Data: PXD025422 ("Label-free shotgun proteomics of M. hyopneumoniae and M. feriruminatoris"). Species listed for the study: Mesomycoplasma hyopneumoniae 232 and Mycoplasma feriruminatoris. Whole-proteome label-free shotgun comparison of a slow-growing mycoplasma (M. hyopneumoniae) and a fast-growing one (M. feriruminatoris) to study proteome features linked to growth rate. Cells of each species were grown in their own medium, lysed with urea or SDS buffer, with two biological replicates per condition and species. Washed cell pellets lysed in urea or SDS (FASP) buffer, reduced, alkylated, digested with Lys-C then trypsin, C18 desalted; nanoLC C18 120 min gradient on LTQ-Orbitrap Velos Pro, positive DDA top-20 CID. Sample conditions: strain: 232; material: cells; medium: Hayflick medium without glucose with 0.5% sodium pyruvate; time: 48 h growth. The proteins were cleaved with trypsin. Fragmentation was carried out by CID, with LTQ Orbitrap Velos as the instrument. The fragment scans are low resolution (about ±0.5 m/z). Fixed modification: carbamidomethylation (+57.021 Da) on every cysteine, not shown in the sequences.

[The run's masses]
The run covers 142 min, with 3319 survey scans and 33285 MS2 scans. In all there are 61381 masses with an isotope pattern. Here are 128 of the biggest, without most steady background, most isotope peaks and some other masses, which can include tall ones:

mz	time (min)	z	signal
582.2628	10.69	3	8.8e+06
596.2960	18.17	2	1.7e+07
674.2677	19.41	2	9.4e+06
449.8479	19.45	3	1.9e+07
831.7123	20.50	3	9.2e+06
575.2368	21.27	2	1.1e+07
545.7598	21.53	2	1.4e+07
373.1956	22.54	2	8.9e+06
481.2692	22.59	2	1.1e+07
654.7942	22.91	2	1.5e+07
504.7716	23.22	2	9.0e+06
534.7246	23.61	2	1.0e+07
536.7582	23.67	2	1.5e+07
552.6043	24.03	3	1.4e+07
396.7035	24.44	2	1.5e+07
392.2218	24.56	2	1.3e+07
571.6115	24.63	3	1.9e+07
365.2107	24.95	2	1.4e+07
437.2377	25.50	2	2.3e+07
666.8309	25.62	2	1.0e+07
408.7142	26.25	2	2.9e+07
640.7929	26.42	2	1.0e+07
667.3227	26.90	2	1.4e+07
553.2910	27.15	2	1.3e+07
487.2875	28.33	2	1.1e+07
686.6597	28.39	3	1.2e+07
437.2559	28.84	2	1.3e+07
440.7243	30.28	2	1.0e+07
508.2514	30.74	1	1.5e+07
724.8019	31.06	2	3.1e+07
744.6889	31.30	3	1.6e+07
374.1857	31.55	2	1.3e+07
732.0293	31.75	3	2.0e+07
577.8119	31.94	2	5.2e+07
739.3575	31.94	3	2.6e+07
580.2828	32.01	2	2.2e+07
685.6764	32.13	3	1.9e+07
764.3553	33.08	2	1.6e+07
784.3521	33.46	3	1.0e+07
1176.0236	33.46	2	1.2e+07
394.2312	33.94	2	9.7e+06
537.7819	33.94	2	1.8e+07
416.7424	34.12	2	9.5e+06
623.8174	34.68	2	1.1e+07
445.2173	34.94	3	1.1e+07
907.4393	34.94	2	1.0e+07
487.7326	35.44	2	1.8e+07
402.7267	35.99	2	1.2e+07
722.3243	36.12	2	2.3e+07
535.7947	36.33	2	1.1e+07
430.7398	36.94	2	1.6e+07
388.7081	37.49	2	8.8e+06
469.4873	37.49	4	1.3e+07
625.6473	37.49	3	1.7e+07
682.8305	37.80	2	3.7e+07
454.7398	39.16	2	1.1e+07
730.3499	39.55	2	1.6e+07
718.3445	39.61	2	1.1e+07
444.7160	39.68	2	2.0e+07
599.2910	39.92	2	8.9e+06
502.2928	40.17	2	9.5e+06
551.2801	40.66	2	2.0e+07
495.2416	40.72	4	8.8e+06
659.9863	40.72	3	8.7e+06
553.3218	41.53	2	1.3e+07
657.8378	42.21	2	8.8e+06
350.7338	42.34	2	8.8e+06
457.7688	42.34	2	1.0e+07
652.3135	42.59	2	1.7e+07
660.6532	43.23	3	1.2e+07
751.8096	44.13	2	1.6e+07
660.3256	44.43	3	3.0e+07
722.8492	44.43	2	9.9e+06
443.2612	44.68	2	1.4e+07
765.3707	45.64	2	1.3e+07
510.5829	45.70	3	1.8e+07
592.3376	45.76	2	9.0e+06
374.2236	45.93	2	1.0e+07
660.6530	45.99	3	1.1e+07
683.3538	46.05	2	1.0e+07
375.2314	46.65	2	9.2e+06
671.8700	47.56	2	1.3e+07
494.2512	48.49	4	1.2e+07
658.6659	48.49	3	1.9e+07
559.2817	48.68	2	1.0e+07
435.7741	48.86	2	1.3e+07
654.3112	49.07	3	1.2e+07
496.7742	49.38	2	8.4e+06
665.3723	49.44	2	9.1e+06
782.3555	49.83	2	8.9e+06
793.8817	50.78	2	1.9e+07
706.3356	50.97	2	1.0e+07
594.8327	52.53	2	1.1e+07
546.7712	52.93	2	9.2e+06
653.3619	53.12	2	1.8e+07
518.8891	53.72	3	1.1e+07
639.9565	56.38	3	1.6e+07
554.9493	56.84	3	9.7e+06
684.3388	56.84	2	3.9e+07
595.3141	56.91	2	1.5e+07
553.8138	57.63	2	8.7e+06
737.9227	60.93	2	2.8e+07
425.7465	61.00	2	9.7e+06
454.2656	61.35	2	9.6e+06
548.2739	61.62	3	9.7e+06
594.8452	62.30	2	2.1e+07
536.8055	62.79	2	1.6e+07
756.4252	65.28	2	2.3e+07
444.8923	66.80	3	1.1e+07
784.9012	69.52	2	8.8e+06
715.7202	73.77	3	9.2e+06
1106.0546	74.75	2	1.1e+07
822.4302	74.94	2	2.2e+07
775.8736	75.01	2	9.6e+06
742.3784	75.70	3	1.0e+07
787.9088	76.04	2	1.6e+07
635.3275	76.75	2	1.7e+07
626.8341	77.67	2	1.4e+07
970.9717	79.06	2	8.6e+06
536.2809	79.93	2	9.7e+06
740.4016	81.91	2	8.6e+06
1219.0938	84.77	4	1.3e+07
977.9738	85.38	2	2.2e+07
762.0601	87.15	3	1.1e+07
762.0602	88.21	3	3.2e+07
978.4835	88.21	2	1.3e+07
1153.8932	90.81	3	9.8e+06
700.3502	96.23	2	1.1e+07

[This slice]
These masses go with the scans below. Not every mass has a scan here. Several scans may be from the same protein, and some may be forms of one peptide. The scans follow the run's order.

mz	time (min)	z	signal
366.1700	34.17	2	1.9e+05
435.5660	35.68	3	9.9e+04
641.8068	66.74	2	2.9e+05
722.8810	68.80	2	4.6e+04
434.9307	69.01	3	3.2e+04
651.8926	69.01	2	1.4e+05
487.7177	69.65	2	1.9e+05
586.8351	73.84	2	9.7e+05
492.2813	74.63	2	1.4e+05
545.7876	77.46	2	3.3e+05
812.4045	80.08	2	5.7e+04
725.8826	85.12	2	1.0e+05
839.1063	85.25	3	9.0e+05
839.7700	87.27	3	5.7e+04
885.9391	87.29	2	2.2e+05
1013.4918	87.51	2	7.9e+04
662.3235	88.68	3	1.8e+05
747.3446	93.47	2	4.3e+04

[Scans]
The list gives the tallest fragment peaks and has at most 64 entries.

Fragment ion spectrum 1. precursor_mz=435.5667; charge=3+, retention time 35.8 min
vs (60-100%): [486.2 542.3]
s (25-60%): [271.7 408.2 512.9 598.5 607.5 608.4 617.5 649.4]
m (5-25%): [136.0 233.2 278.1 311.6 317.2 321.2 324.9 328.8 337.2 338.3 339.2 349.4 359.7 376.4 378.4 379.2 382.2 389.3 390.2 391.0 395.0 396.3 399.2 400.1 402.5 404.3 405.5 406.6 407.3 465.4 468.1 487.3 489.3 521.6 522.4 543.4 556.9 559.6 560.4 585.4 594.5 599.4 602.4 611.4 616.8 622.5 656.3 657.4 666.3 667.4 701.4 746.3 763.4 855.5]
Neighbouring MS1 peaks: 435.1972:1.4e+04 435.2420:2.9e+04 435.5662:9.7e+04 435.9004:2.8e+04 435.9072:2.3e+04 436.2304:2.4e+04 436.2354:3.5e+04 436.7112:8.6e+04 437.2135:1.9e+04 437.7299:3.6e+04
Identified fragments: 317.2 (y3); 542.3 (y5); 271.7 (y5++); 656.3 (y6); 328.8 (y6++); 486.2 (b4); 649.4 (b5); 763.4 (b6); 382.2 (b6++); 746.3 (b6-NH3); 136.0 (Y immonium); 487.3 (b4 M+1); 543.4 (y5 M+1); 657.4 (y6 M+1)
Proposed sequence: KDEIYNPQVAK (low)

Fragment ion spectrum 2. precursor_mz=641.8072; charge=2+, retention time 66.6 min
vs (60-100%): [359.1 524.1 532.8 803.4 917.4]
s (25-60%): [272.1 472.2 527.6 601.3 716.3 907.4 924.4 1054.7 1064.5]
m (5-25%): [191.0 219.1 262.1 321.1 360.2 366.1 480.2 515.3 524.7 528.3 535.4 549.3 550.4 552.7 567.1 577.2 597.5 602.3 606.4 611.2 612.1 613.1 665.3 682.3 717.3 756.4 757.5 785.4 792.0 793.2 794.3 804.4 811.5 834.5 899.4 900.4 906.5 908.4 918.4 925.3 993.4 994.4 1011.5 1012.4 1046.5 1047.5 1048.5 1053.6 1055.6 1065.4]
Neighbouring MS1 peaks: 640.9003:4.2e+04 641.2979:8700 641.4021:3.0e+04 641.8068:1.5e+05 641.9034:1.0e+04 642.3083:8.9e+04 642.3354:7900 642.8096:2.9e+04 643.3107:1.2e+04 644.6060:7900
Identified fragments: 272.1 (y2); 359.1 (y3); 472.2 (y4); 601.3 (y5); 716.3 (y6); 803.4 (y7); 917.4 (y8); 1064.5 (y9); 532.8 (y9++); 606.4 (y10++); 219.1 (b2); 366.1 (b3); 480.2 (b4); 567.1 (b5); 682.3 (b6); 924.4 (b8); 1011.5 (b9); 785.4 (y7-H2O); 899.4 (y8-H2O); 1046.5 (y9-H2O); 1047.5 (y9-NH3); 549.3 (b5-H2O); 665.3 (b6-NH3); 794.3 (b7-NH3); 907.4 (b8-NH3); 993.4 (b9-H2O); 994.4 (b9-NH3); 191.0 (a2); 360.2 (y3 M+1); 602.3 (y5 M+1); 717.3 (y6 M+1); 804.4 (y7 M+1); 908.4 (b8-NH3 M+1); 918.4 (y8 M+1); 925.3 (b8 M+1); 1012.4 (b9 M+1); 1048.5 (y9-NH3 M+1); 1065.4 (y9 M+1)
Proposed sequence: AFFNSDEISPR (very high)

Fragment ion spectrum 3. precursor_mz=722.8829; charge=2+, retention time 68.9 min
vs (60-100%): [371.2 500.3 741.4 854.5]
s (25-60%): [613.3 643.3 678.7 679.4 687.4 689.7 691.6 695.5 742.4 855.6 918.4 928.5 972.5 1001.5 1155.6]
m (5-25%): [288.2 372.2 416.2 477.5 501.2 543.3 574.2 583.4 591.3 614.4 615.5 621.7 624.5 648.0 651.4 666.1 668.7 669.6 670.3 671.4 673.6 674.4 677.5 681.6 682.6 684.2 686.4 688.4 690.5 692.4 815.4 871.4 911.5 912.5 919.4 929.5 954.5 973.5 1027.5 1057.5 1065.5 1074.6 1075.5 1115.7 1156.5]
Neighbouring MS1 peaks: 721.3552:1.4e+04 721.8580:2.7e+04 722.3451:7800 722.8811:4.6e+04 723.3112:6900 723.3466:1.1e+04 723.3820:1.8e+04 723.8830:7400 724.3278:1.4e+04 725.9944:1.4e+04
Identified fragments: 371.2 (y3); 500.3 (y4); 613.3 (y5); 741.4 (y6); 854.5 (y7); 1001.5 (y8); 1115.7 (y9); 615.5 (y10++); 591.3 (b5); 1074.6 (b9); 574.2 (b5-NH3); 815.4 (b7-NH3); 928.5 (b8-NH3); 1057.5 (b9-NH3); 416.2 (a4); 372.2 (y3 M+1); 501.2 (y4 M+1); 614.4 (y5 M+1); 742.4 (y6 M+1); 855.6 (y7 M+1); 929.5 (b8-NH3 M+1); 1075.5 (b9 M+1)
Proposed sequence: NTNNFIQIEPVR (very high)

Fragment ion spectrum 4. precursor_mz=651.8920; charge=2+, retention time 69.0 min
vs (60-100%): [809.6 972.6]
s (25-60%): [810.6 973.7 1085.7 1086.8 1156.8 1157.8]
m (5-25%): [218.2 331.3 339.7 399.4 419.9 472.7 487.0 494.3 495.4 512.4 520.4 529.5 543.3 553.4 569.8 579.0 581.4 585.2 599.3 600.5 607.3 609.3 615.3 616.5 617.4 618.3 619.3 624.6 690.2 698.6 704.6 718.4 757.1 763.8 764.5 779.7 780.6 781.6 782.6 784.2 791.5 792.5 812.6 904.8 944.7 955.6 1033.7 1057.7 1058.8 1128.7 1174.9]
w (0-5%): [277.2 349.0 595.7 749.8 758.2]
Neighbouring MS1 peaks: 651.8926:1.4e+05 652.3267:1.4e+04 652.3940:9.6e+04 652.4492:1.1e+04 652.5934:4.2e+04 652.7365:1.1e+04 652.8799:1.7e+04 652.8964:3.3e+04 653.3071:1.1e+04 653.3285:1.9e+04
Identified fragments: 218.2 (y2); 331.3 (y3); 607.3 (y5); 704.6 (y6); 1033.7 (y9); 399.4 (b3); 512.4 (b4); 599.3 (b5); 809.6 (b7); 972.6 (b8); 487.0 (b8++); 1085.7 (b9); 1156.8 (b10); 581.4 (b5-H2O); 792.5 (b7-NH3); 955.6 (b8-NH3); 1057.7 (a9); 494.3 (y4 or b4-H2O); 810.6 (b7 M+1); 973.7 (b8 M+1); 1086.8 (b9 M+1); 1157.8 (b10 M+1)
Proposed sequence: RLEISPIYLAK (very high)

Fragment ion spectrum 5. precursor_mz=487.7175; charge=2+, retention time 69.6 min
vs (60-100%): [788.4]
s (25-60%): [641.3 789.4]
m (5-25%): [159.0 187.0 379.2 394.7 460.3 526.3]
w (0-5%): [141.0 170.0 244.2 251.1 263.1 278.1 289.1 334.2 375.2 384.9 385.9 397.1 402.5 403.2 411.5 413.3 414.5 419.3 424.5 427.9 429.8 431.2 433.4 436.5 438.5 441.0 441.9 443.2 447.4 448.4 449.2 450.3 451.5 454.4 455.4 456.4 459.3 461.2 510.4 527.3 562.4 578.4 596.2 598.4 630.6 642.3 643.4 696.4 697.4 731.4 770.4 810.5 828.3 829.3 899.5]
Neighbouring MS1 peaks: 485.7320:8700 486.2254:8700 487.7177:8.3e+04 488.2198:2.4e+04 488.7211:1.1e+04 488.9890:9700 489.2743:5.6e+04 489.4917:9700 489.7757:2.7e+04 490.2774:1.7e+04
Identified fragments: 278.1 (y2); 379.2 (y3); 526.3 (y4); 641.3 (y5); 788.4 (y6); 394.7 (y6++); 459.3 (y7++); 187.0 (b2); 334.2 (b3); 449.2 (b4); 596.2 (b5); 828.3 (b7); 159.0 (a2); 527.3 (y4 M+1); 642.3 (y5 M+1); 789.4 (y6 M+1); 829.3 (b7 M+1)
Proposed sequence: GEFDFTMK (very high)

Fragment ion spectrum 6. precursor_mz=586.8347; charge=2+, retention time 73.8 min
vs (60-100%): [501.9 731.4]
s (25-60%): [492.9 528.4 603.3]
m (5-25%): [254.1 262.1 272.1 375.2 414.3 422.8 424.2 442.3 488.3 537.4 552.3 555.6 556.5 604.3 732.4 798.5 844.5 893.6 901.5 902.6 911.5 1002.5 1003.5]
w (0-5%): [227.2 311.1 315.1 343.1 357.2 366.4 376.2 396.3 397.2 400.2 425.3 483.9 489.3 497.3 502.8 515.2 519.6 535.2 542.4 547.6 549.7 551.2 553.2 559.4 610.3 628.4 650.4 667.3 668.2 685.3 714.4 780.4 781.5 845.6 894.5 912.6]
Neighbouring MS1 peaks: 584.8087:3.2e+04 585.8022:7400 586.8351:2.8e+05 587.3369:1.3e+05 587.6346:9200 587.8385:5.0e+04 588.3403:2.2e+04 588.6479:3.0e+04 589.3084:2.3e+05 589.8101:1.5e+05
Identified fragments: 262.1 (y2); 375.2 (y3); 488.3 (y4); 603.3 (y5); 731.4 (y6); 366.4 (y6++); 844.5 (y7); 422.8 (y7++); 901.5 (y8); 1002.5 (y9); 501.9 (y9++); 537.4 (y10++); 272.1 (b3); 442.3 (b5); 685.3 (b7); 798.5 (b8); 911.5 (b9); 714.4 (y6-NH3); 492.9 (y9-H2O++); 528.4 (y10-H2O++); 254.1 (b3-H2O); 424.2 (b5-H2O); 552.3 (b6-H2O); 667.3 (b7-H2O); 780.4 (b8-H2O); 893.6 (b9-H2O); 376.2 (y3 M+1); 425.3 (b5-H2O M+1); 489.3 (y4 M+1); 604.3 (y5 M+1); 668.2 (b7-H2O M+1); 732.4 (y6 M+1); 845.6 (y7 M+1); 902.6 (y8 M+1); 912.6 (b9 M+1); 1003.5 (y9 M+1)
Proposed sequence: VATGLQDILSR (very high)

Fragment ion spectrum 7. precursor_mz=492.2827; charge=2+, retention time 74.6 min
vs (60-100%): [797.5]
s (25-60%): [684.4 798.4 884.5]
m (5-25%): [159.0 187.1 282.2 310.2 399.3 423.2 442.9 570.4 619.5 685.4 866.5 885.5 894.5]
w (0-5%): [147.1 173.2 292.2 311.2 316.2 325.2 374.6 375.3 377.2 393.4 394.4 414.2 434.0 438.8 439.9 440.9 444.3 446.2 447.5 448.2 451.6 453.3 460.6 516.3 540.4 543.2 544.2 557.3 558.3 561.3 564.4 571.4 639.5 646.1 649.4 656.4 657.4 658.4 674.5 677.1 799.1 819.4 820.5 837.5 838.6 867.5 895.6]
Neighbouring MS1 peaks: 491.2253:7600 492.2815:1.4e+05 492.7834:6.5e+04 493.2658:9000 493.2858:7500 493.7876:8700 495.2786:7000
Identified fragments: 310.2 (y2); 423.2 (y3); 570.4 (y4); 684.4 (y5); 797.5 (y6); 399.3 (y6++); 884.5 (y7); 442.9 (y7++); 187.1 (b2); 414.2 (b4); 674.5 (b6); 837.5 (b7); 866.5 (y7-H2O); 282.2 (b3-H2O); 543.2 (b5-H2O); 544.2 (b5-NH3); 656.4 (b6-H2O); 657.4 (b6-NH3); 820.5 (b7-NH3); 159.0 (a2); 571.4 (y4 M+1); 658.4 (b6-NH3 M+1); 685.4 (y5 M+1); 798.4 (y6 M+1); 838.6 (b7 M+1); 885.5 (y7 M+1)
Proposed sequence: VSLNFIYK (very high)

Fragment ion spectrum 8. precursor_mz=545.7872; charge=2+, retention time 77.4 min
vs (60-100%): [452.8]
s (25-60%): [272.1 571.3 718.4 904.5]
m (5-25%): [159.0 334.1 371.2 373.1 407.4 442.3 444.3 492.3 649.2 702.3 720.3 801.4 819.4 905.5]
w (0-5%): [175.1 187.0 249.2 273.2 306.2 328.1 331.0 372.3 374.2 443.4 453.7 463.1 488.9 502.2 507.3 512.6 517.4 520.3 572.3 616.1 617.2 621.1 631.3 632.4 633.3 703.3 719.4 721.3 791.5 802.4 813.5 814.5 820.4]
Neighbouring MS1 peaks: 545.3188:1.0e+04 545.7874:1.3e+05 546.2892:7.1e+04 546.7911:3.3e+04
Identified fragments: 175.1 (y1); 272.1 (y2); 371.2 (y3); 442.3 (y4); 571.3 (y5); 718.4 (y6); 904.5 (y7); 452.8 (y7++); 187.0 (b2); 373.1 (b3); 520.3 (b4); 649.2 (b5); 720.3 (b6); 819.4 (b7); 631.3 (b5-H2O); 702.3 (b6-H2O); 801.4 (b7-H2O); 492.3 (a4); 372.3 (y3 M+1); 374.2 (b3 M+1); 443.4 (y4 M+1); 572.3 (y5 M+1); 632.4 (b5-H2O M+1); 719.4 (y6 M+1); 721.3 (b6 M+1); 802.4 (b7-H2O M+1); 820.4 (b7 M+1); 905.5 (y7 M+1)
Proposed sequence: SVWFEAVPR (very high)

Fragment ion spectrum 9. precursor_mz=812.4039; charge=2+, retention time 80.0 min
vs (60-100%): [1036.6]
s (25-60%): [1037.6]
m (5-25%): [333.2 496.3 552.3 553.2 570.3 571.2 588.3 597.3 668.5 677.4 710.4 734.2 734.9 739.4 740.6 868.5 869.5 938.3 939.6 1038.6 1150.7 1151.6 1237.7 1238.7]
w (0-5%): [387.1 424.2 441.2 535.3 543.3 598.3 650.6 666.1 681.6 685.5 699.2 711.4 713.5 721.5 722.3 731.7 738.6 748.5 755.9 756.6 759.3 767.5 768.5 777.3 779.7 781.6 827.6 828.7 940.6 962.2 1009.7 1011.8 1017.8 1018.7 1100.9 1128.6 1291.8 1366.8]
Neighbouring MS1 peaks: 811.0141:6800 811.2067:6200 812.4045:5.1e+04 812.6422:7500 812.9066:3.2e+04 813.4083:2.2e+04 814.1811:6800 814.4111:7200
Identified fragments: 333.2 (y2); 496.3 (y3); 597.3 (y4); 710.4 (y5); 868.5 (y7); 939.6 (y8); 1036.6 (y9); 1150.7 (y10); 1237.7 (y11); 1366.8 (y12); 387.1 (b4); 588.3 (b6); 827.6 (b9); 1128.6 (b12); 1291.8 (b13); 570.3 (b6-H2O); 571.2 (b6-NH3); 739.4 (b8-NH3); 598.3 (y4 M+1); 711.4 (y5 M+1); 869.5 (y7 M+1); 940.6 (y8 M+1); 1037.6 (y9 M+1); 1151.6 (y10 M+1); 1238.7 (y11 M+1)
Proposed sequence: SGLESNPAASLTYWK (very high)

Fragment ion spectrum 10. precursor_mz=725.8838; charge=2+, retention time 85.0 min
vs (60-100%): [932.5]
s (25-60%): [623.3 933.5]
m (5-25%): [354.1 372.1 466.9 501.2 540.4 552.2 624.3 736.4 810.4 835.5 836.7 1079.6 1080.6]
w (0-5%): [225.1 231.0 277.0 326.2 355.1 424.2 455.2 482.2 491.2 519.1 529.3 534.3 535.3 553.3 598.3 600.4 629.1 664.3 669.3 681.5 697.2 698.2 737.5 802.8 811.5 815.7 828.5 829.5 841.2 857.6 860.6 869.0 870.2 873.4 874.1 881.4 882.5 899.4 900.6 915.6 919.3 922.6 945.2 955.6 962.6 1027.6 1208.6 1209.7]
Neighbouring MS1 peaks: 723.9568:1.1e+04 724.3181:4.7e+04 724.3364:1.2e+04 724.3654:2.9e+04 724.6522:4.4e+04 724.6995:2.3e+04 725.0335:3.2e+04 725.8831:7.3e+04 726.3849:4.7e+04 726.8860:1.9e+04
Identified fragments: 424.2 (y3); 552.2 (y4); 623.3 (y5); 736.4 (y6); 835.5 (y7); 932.5 (y8); 466.9 (y8++); 1079.6 (y9); 540.4 (y9++); 1208.6 (y10); 372.1 (b3); 519.1 (b4); 828.5 (b7); 899.4 (b8); 534.3 (y4-H2O); 225.1 (b2-H2O); 354.1 (b3-H2O); 501.2 (b4-H2O); 598.3 (b5-H2O); 810.4 (b7-H2O); 881.4 (b8-H2O); 491.2 (a4); 355.1 (b3-H2O M+1); 553.3 (y4 M+1); 624.3 (y5 M+1); 737.5 (y6 M+1); 811.5 (b7-H2O M+1); 829.5 (b7 M+1); 900.6 (b8 M+1); 933.5 (y8 M+1); 1080.6 (y9 M+1); 1209.7 (y10 M+1)
Proposed sequence: ELEFPVLAQNYK (very high)

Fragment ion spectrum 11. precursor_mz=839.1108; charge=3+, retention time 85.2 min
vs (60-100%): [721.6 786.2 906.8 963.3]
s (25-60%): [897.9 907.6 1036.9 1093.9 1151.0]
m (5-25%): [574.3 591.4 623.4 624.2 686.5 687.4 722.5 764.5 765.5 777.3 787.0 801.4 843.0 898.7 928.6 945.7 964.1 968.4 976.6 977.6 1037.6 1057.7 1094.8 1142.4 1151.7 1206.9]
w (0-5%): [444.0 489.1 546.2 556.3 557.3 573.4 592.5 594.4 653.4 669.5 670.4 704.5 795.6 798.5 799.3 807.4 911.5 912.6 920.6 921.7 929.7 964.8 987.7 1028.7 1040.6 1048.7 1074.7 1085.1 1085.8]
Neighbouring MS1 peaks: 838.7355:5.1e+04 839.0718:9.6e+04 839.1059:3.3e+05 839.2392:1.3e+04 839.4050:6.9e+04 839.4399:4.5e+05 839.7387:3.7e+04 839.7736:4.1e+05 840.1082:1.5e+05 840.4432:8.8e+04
Relative to scan 3, this peptide measures about 1070.56 Da heavier. The peaks in common include scan 3's b5 and b9. Moved by the same mass, divided by the ion's charge: scan 3's y10++ to 1151.0 (y19++ here).
Identified fragments: 594.4 (y4); 764.5 (y6); 976.6 (y8); 623.4 (y10++); 721.6 (y12++); 786.2 (y13++); 906.8 (y15++); 963.3 (y16++); 1036.9 (y17++); 1093.9 (y18++); 1151.0 (y19++); 591.4 (b5); 704.5 (b6); 945.7 (b8); 1074.7 (b9); 777.3 (y13-H2O++); 573.4 (b5-H2O); 687.4 (b6-NH3); 897.9 (y15-H2O++ or y15-NH3++); 592.5 (b5 M+1); 765.5 (y6 M+1); 977.6 (y8 M+1)
Proposed sequence: NTNNFIQIEPVRLPDGIYQQR (very high)

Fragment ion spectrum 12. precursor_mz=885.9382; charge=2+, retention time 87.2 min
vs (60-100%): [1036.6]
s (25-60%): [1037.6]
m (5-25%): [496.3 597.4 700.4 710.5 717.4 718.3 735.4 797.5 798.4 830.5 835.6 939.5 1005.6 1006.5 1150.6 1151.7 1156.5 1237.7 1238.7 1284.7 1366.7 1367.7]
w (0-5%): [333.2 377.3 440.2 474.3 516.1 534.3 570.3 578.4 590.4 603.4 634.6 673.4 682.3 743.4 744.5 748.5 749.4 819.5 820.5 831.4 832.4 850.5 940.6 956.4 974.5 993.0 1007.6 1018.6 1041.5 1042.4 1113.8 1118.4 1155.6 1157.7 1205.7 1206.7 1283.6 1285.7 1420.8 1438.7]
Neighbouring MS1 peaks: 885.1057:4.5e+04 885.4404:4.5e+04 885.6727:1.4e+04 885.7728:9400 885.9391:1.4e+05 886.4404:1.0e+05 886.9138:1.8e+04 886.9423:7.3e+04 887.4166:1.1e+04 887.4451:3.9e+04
Compared with scan 9, this peptide measures about 147.07 Da heavier. Shared peaks include scan 9's y3, y4, y5, y8, y9, y10, y11 and y12. Moved by the same mass: scan 9's b4 to 534.3 (b5 here), b6 to 735.4 (b7 here), b9 to 974.5 (b10 here), b13 to 1438.7 (b14 here).
Identified fragments: 333.2 (y2); 496.3 (y3); 597.4 (y4); 710.5 (y5); 797.5 (y6); 939.5 (y8); 1036.6 (y9); 1150.6 (y10); 1237.7 (y11); 1366.7 (y12); 534.3 (b5); 735.4 (b7); 832.4 (b8); 974.5 (b10); 1438.7 (b14); 850.5 (y7-H2O); 1018.6 (y9-H2O); 603.4 (b6-H2O); 717.4 (b7-H2O); 718.3 (b7-NH3); 956.4 (b10-H2O); 1156.5 (b12-H2O); 1420.8 (b14-H2O); 377.3 (a4); 798.4 (y6 M+1); 940.6 (y8 M+1); 1037.6 (y9 M+1); 1151.7 (y10 M+1); 1238.7 (y11 M+1); 1367.7 (y12 M+1)
Proposed sequence: FSGLESNPAASLTYWK (very high)

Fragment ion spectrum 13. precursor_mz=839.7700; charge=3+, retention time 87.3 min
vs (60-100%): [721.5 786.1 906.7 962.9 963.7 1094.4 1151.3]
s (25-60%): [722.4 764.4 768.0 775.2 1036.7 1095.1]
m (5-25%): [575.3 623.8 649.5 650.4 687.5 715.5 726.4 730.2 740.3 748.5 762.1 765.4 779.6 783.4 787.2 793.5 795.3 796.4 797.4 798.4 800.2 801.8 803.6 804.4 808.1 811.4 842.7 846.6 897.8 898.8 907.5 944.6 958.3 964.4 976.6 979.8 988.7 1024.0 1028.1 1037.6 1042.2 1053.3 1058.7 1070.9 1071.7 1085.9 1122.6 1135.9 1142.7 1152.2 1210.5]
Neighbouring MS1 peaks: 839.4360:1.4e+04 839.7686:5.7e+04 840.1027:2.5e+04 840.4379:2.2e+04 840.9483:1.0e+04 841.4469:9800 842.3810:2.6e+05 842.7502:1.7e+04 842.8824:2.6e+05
Identified fragments: 764.4 (y6); 976.6 (y8); 721.5 (y12++); 786.1 (y13++); 842.7 (y14++); 906.7 (y15++); 962.9 (y16++); 1036.7 (y17++); 1151.3 (y19++); 768.0 (y19+++); 765.4 (y6 M+1)
Proposed sequence: NTDNFIQIEPVRLPDGIYQQR picked at isotope +1 (high)

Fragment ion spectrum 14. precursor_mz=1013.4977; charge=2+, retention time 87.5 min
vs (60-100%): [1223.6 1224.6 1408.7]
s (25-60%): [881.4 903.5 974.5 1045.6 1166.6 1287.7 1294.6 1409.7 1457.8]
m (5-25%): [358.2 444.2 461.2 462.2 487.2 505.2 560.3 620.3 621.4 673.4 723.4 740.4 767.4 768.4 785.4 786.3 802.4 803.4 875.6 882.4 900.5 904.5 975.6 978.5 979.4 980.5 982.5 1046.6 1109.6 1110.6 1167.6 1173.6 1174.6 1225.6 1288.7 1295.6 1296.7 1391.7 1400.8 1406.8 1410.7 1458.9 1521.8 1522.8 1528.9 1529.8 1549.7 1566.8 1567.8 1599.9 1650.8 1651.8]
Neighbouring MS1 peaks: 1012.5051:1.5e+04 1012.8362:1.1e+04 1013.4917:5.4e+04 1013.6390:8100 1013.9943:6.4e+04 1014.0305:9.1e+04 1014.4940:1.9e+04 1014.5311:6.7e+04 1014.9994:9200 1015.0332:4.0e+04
Identified fragments: 462.2 (y4); 620.3 (y6); 767.4 (y7); 881.4 (y8); 1109.6 (y10); 1166.6 (y11); 1223.6 (y12); 1294.6 (y13); 1408.7 (y14); 1521.8 (y15); 1650.8 (y16); 875.6 (y17++); 505.2 (b4); 803.4 (b7); 1406.8 (b13); 444.2 (y4-H2O); 978.5 (y9-H2O); 979.4 (y9-NH3); 1391.7 (y14-NH3); 358.2 (b3-H2O); 487.2 (b4-H2O); 785.4 (b7-H2O); 621.4 (y6 M+1); 768.4 (y7 M+1); 882.4 (y8 M+1); 980.5 (y9-NH3 M+1); 1110.6 (y10 M+1); 1167.6 (y11 M+1); 1224.6 (y12 M+1); 1295.6 (y13 M+1); 1409.7 (y14 M+1); 1522.8 (y15 M+1)
Proposed sequence: EFVEINAGGIDNFGTDLSK (high)

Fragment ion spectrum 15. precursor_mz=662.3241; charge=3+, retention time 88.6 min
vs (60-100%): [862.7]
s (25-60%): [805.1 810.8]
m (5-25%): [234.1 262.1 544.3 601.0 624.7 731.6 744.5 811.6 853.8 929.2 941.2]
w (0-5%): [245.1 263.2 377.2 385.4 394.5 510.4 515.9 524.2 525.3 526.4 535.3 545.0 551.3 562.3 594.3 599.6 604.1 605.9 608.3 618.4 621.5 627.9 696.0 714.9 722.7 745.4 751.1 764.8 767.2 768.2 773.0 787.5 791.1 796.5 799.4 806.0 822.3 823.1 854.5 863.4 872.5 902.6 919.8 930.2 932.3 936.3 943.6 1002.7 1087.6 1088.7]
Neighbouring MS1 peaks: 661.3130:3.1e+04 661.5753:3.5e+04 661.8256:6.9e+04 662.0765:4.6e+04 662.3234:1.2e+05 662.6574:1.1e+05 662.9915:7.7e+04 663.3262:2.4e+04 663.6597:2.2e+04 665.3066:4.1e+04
Identified fragments: 744.5 (y6); 872.5 (y7); 515.9 (y9++); 1087.6 (y10); 544.3 (y10++); 601.0 (y11++); 731.6 (y13++); 805.1 (y14++); 862.7 (y15++); 262.1 (b2); 377.2 (b3); 524.2 (b4); 234.1 (a2); 745.4 (y6 M+1); 1088.7 (y10 M+1)
Proposed sequence: NFDFFNIGSAQPHSYIK (very high)

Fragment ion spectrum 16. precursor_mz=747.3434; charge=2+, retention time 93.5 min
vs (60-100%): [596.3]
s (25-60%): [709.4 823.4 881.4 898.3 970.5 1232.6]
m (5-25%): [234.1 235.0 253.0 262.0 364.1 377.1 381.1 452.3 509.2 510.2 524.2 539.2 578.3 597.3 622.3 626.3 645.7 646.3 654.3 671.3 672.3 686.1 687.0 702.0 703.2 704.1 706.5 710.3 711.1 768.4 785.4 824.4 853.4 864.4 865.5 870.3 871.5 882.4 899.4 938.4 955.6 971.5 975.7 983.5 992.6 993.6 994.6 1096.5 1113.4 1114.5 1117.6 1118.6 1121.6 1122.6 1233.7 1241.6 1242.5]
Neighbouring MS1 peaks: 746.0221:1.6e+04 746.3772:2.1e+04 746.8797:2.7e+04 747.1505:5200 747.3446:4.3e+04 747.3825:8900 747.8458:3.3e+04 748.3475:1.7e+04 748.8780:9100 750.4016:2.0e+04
Relative to scan 15, this peptide measures about 491.28 Da lighter. Shared peaks include that scan's b2, b3 and b4. Shifted by that mass: scan 15's y6 to 253.0 (y2 here), y7 to 381.1 (y3 here), y10 to 596.3 (y6 here).
Identified fragments: 253.0 (y2); 381.1 (y3); 452.3 (y4); 539.2 (y5); 596.3 (y6); 709.4 (y7); 823.4 (y8); 970.5 (y9); 1117.6 (y10); 1232.6 (y11); 262.0 (b2); 377.1 (b3); 524.2 (b4); 671.3 (b5); 785.4 (b6); 898.3 (b7); 955.6 (b8); 1113.4 (b10); 1241.6 (b11); 235.0 (y2-H2O); 364.1 (y3-NH3); 654.3 (b5-NH3); 768.4 (b6-NH3); 881.4 (b7-NH3); 938.4 (b8-NH3); 1096.5 (b10-NH3); 234.1 (a2); 597.3 (y6 M+1); 672.3 (b5 M+1); 710.3 (y7 M+1); 824.4 (y8 M+1); 882.4 (b7-NH3 M+1); 899.4 (b7 M+1); 971.5 (y9 M+1); 1114.5 (b10 M+1); 1118.6 (y10 M+1); 1233.7 (y11 M+1); 1242.5 (b11 M+1)
Proposed sequence: NFDFFNIGSAQPH (very high)

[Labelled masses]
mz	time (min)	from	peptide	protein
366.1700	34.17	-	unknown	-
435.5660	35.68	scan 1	KDEIYNPQVAK (uncertain)	mhp164, if the peptide is right
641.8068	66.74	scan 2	AFFNSDEISPR	mhp164
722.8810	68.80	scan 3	NTNNFIQIEPVR	mhp164
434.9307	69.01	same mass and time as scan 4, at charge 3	RLEISPIYLAK	mhp164
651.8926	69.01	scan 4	RLEISPIYLAK	mhp164
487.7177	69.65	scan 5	GEFDFTMK	mhp164
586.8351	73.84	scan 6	VATGLQDILSR	mhp164
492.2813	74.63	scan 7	VSLNFIYK	mhp164
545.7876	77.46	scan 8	SVWFEAVPR	mhp164
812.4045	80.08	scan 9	SGLESNPAASLTYWK	mhp164
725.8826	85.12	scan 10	ELEFPVLAQNYK	mhp164
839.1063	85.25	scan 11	NTNNFIQIEPVRLPDGIYQQR	mhp164
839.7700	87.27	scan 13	NTDNFIQIEPVRLPDGIYQQR picked at isotope +1	mhp164 (or a close relative)
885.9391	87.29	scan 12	FSGLESNPAASLTYWK	mhp164
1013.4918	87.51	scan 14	EFVEINAGGIDNFGTDLSK	mhp164
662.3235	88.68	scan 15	NFDFFNIGSAQPHSYIK	mhp164
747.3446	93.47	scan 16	NFDFFNIGSAQPH	mhp164

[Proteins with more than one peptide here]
- Scans 2, 3, 4, 5, 6, 7, 8, 9, 10, 11, 12, 13, 14, 15 and 16: 15 peptides of Solute-binding protein family 5 domain-containing protein (mhp164, Q601N8, Mesomycoplasma hyopneumoniae). These scans cover residues 380-398, 572-583, 589-597, 624-631, 638-669, 673-708, 712-727 and 743-753 of its 892 residues. 1 of the peptides could also come from a close relative. Scan 1 may belong here too.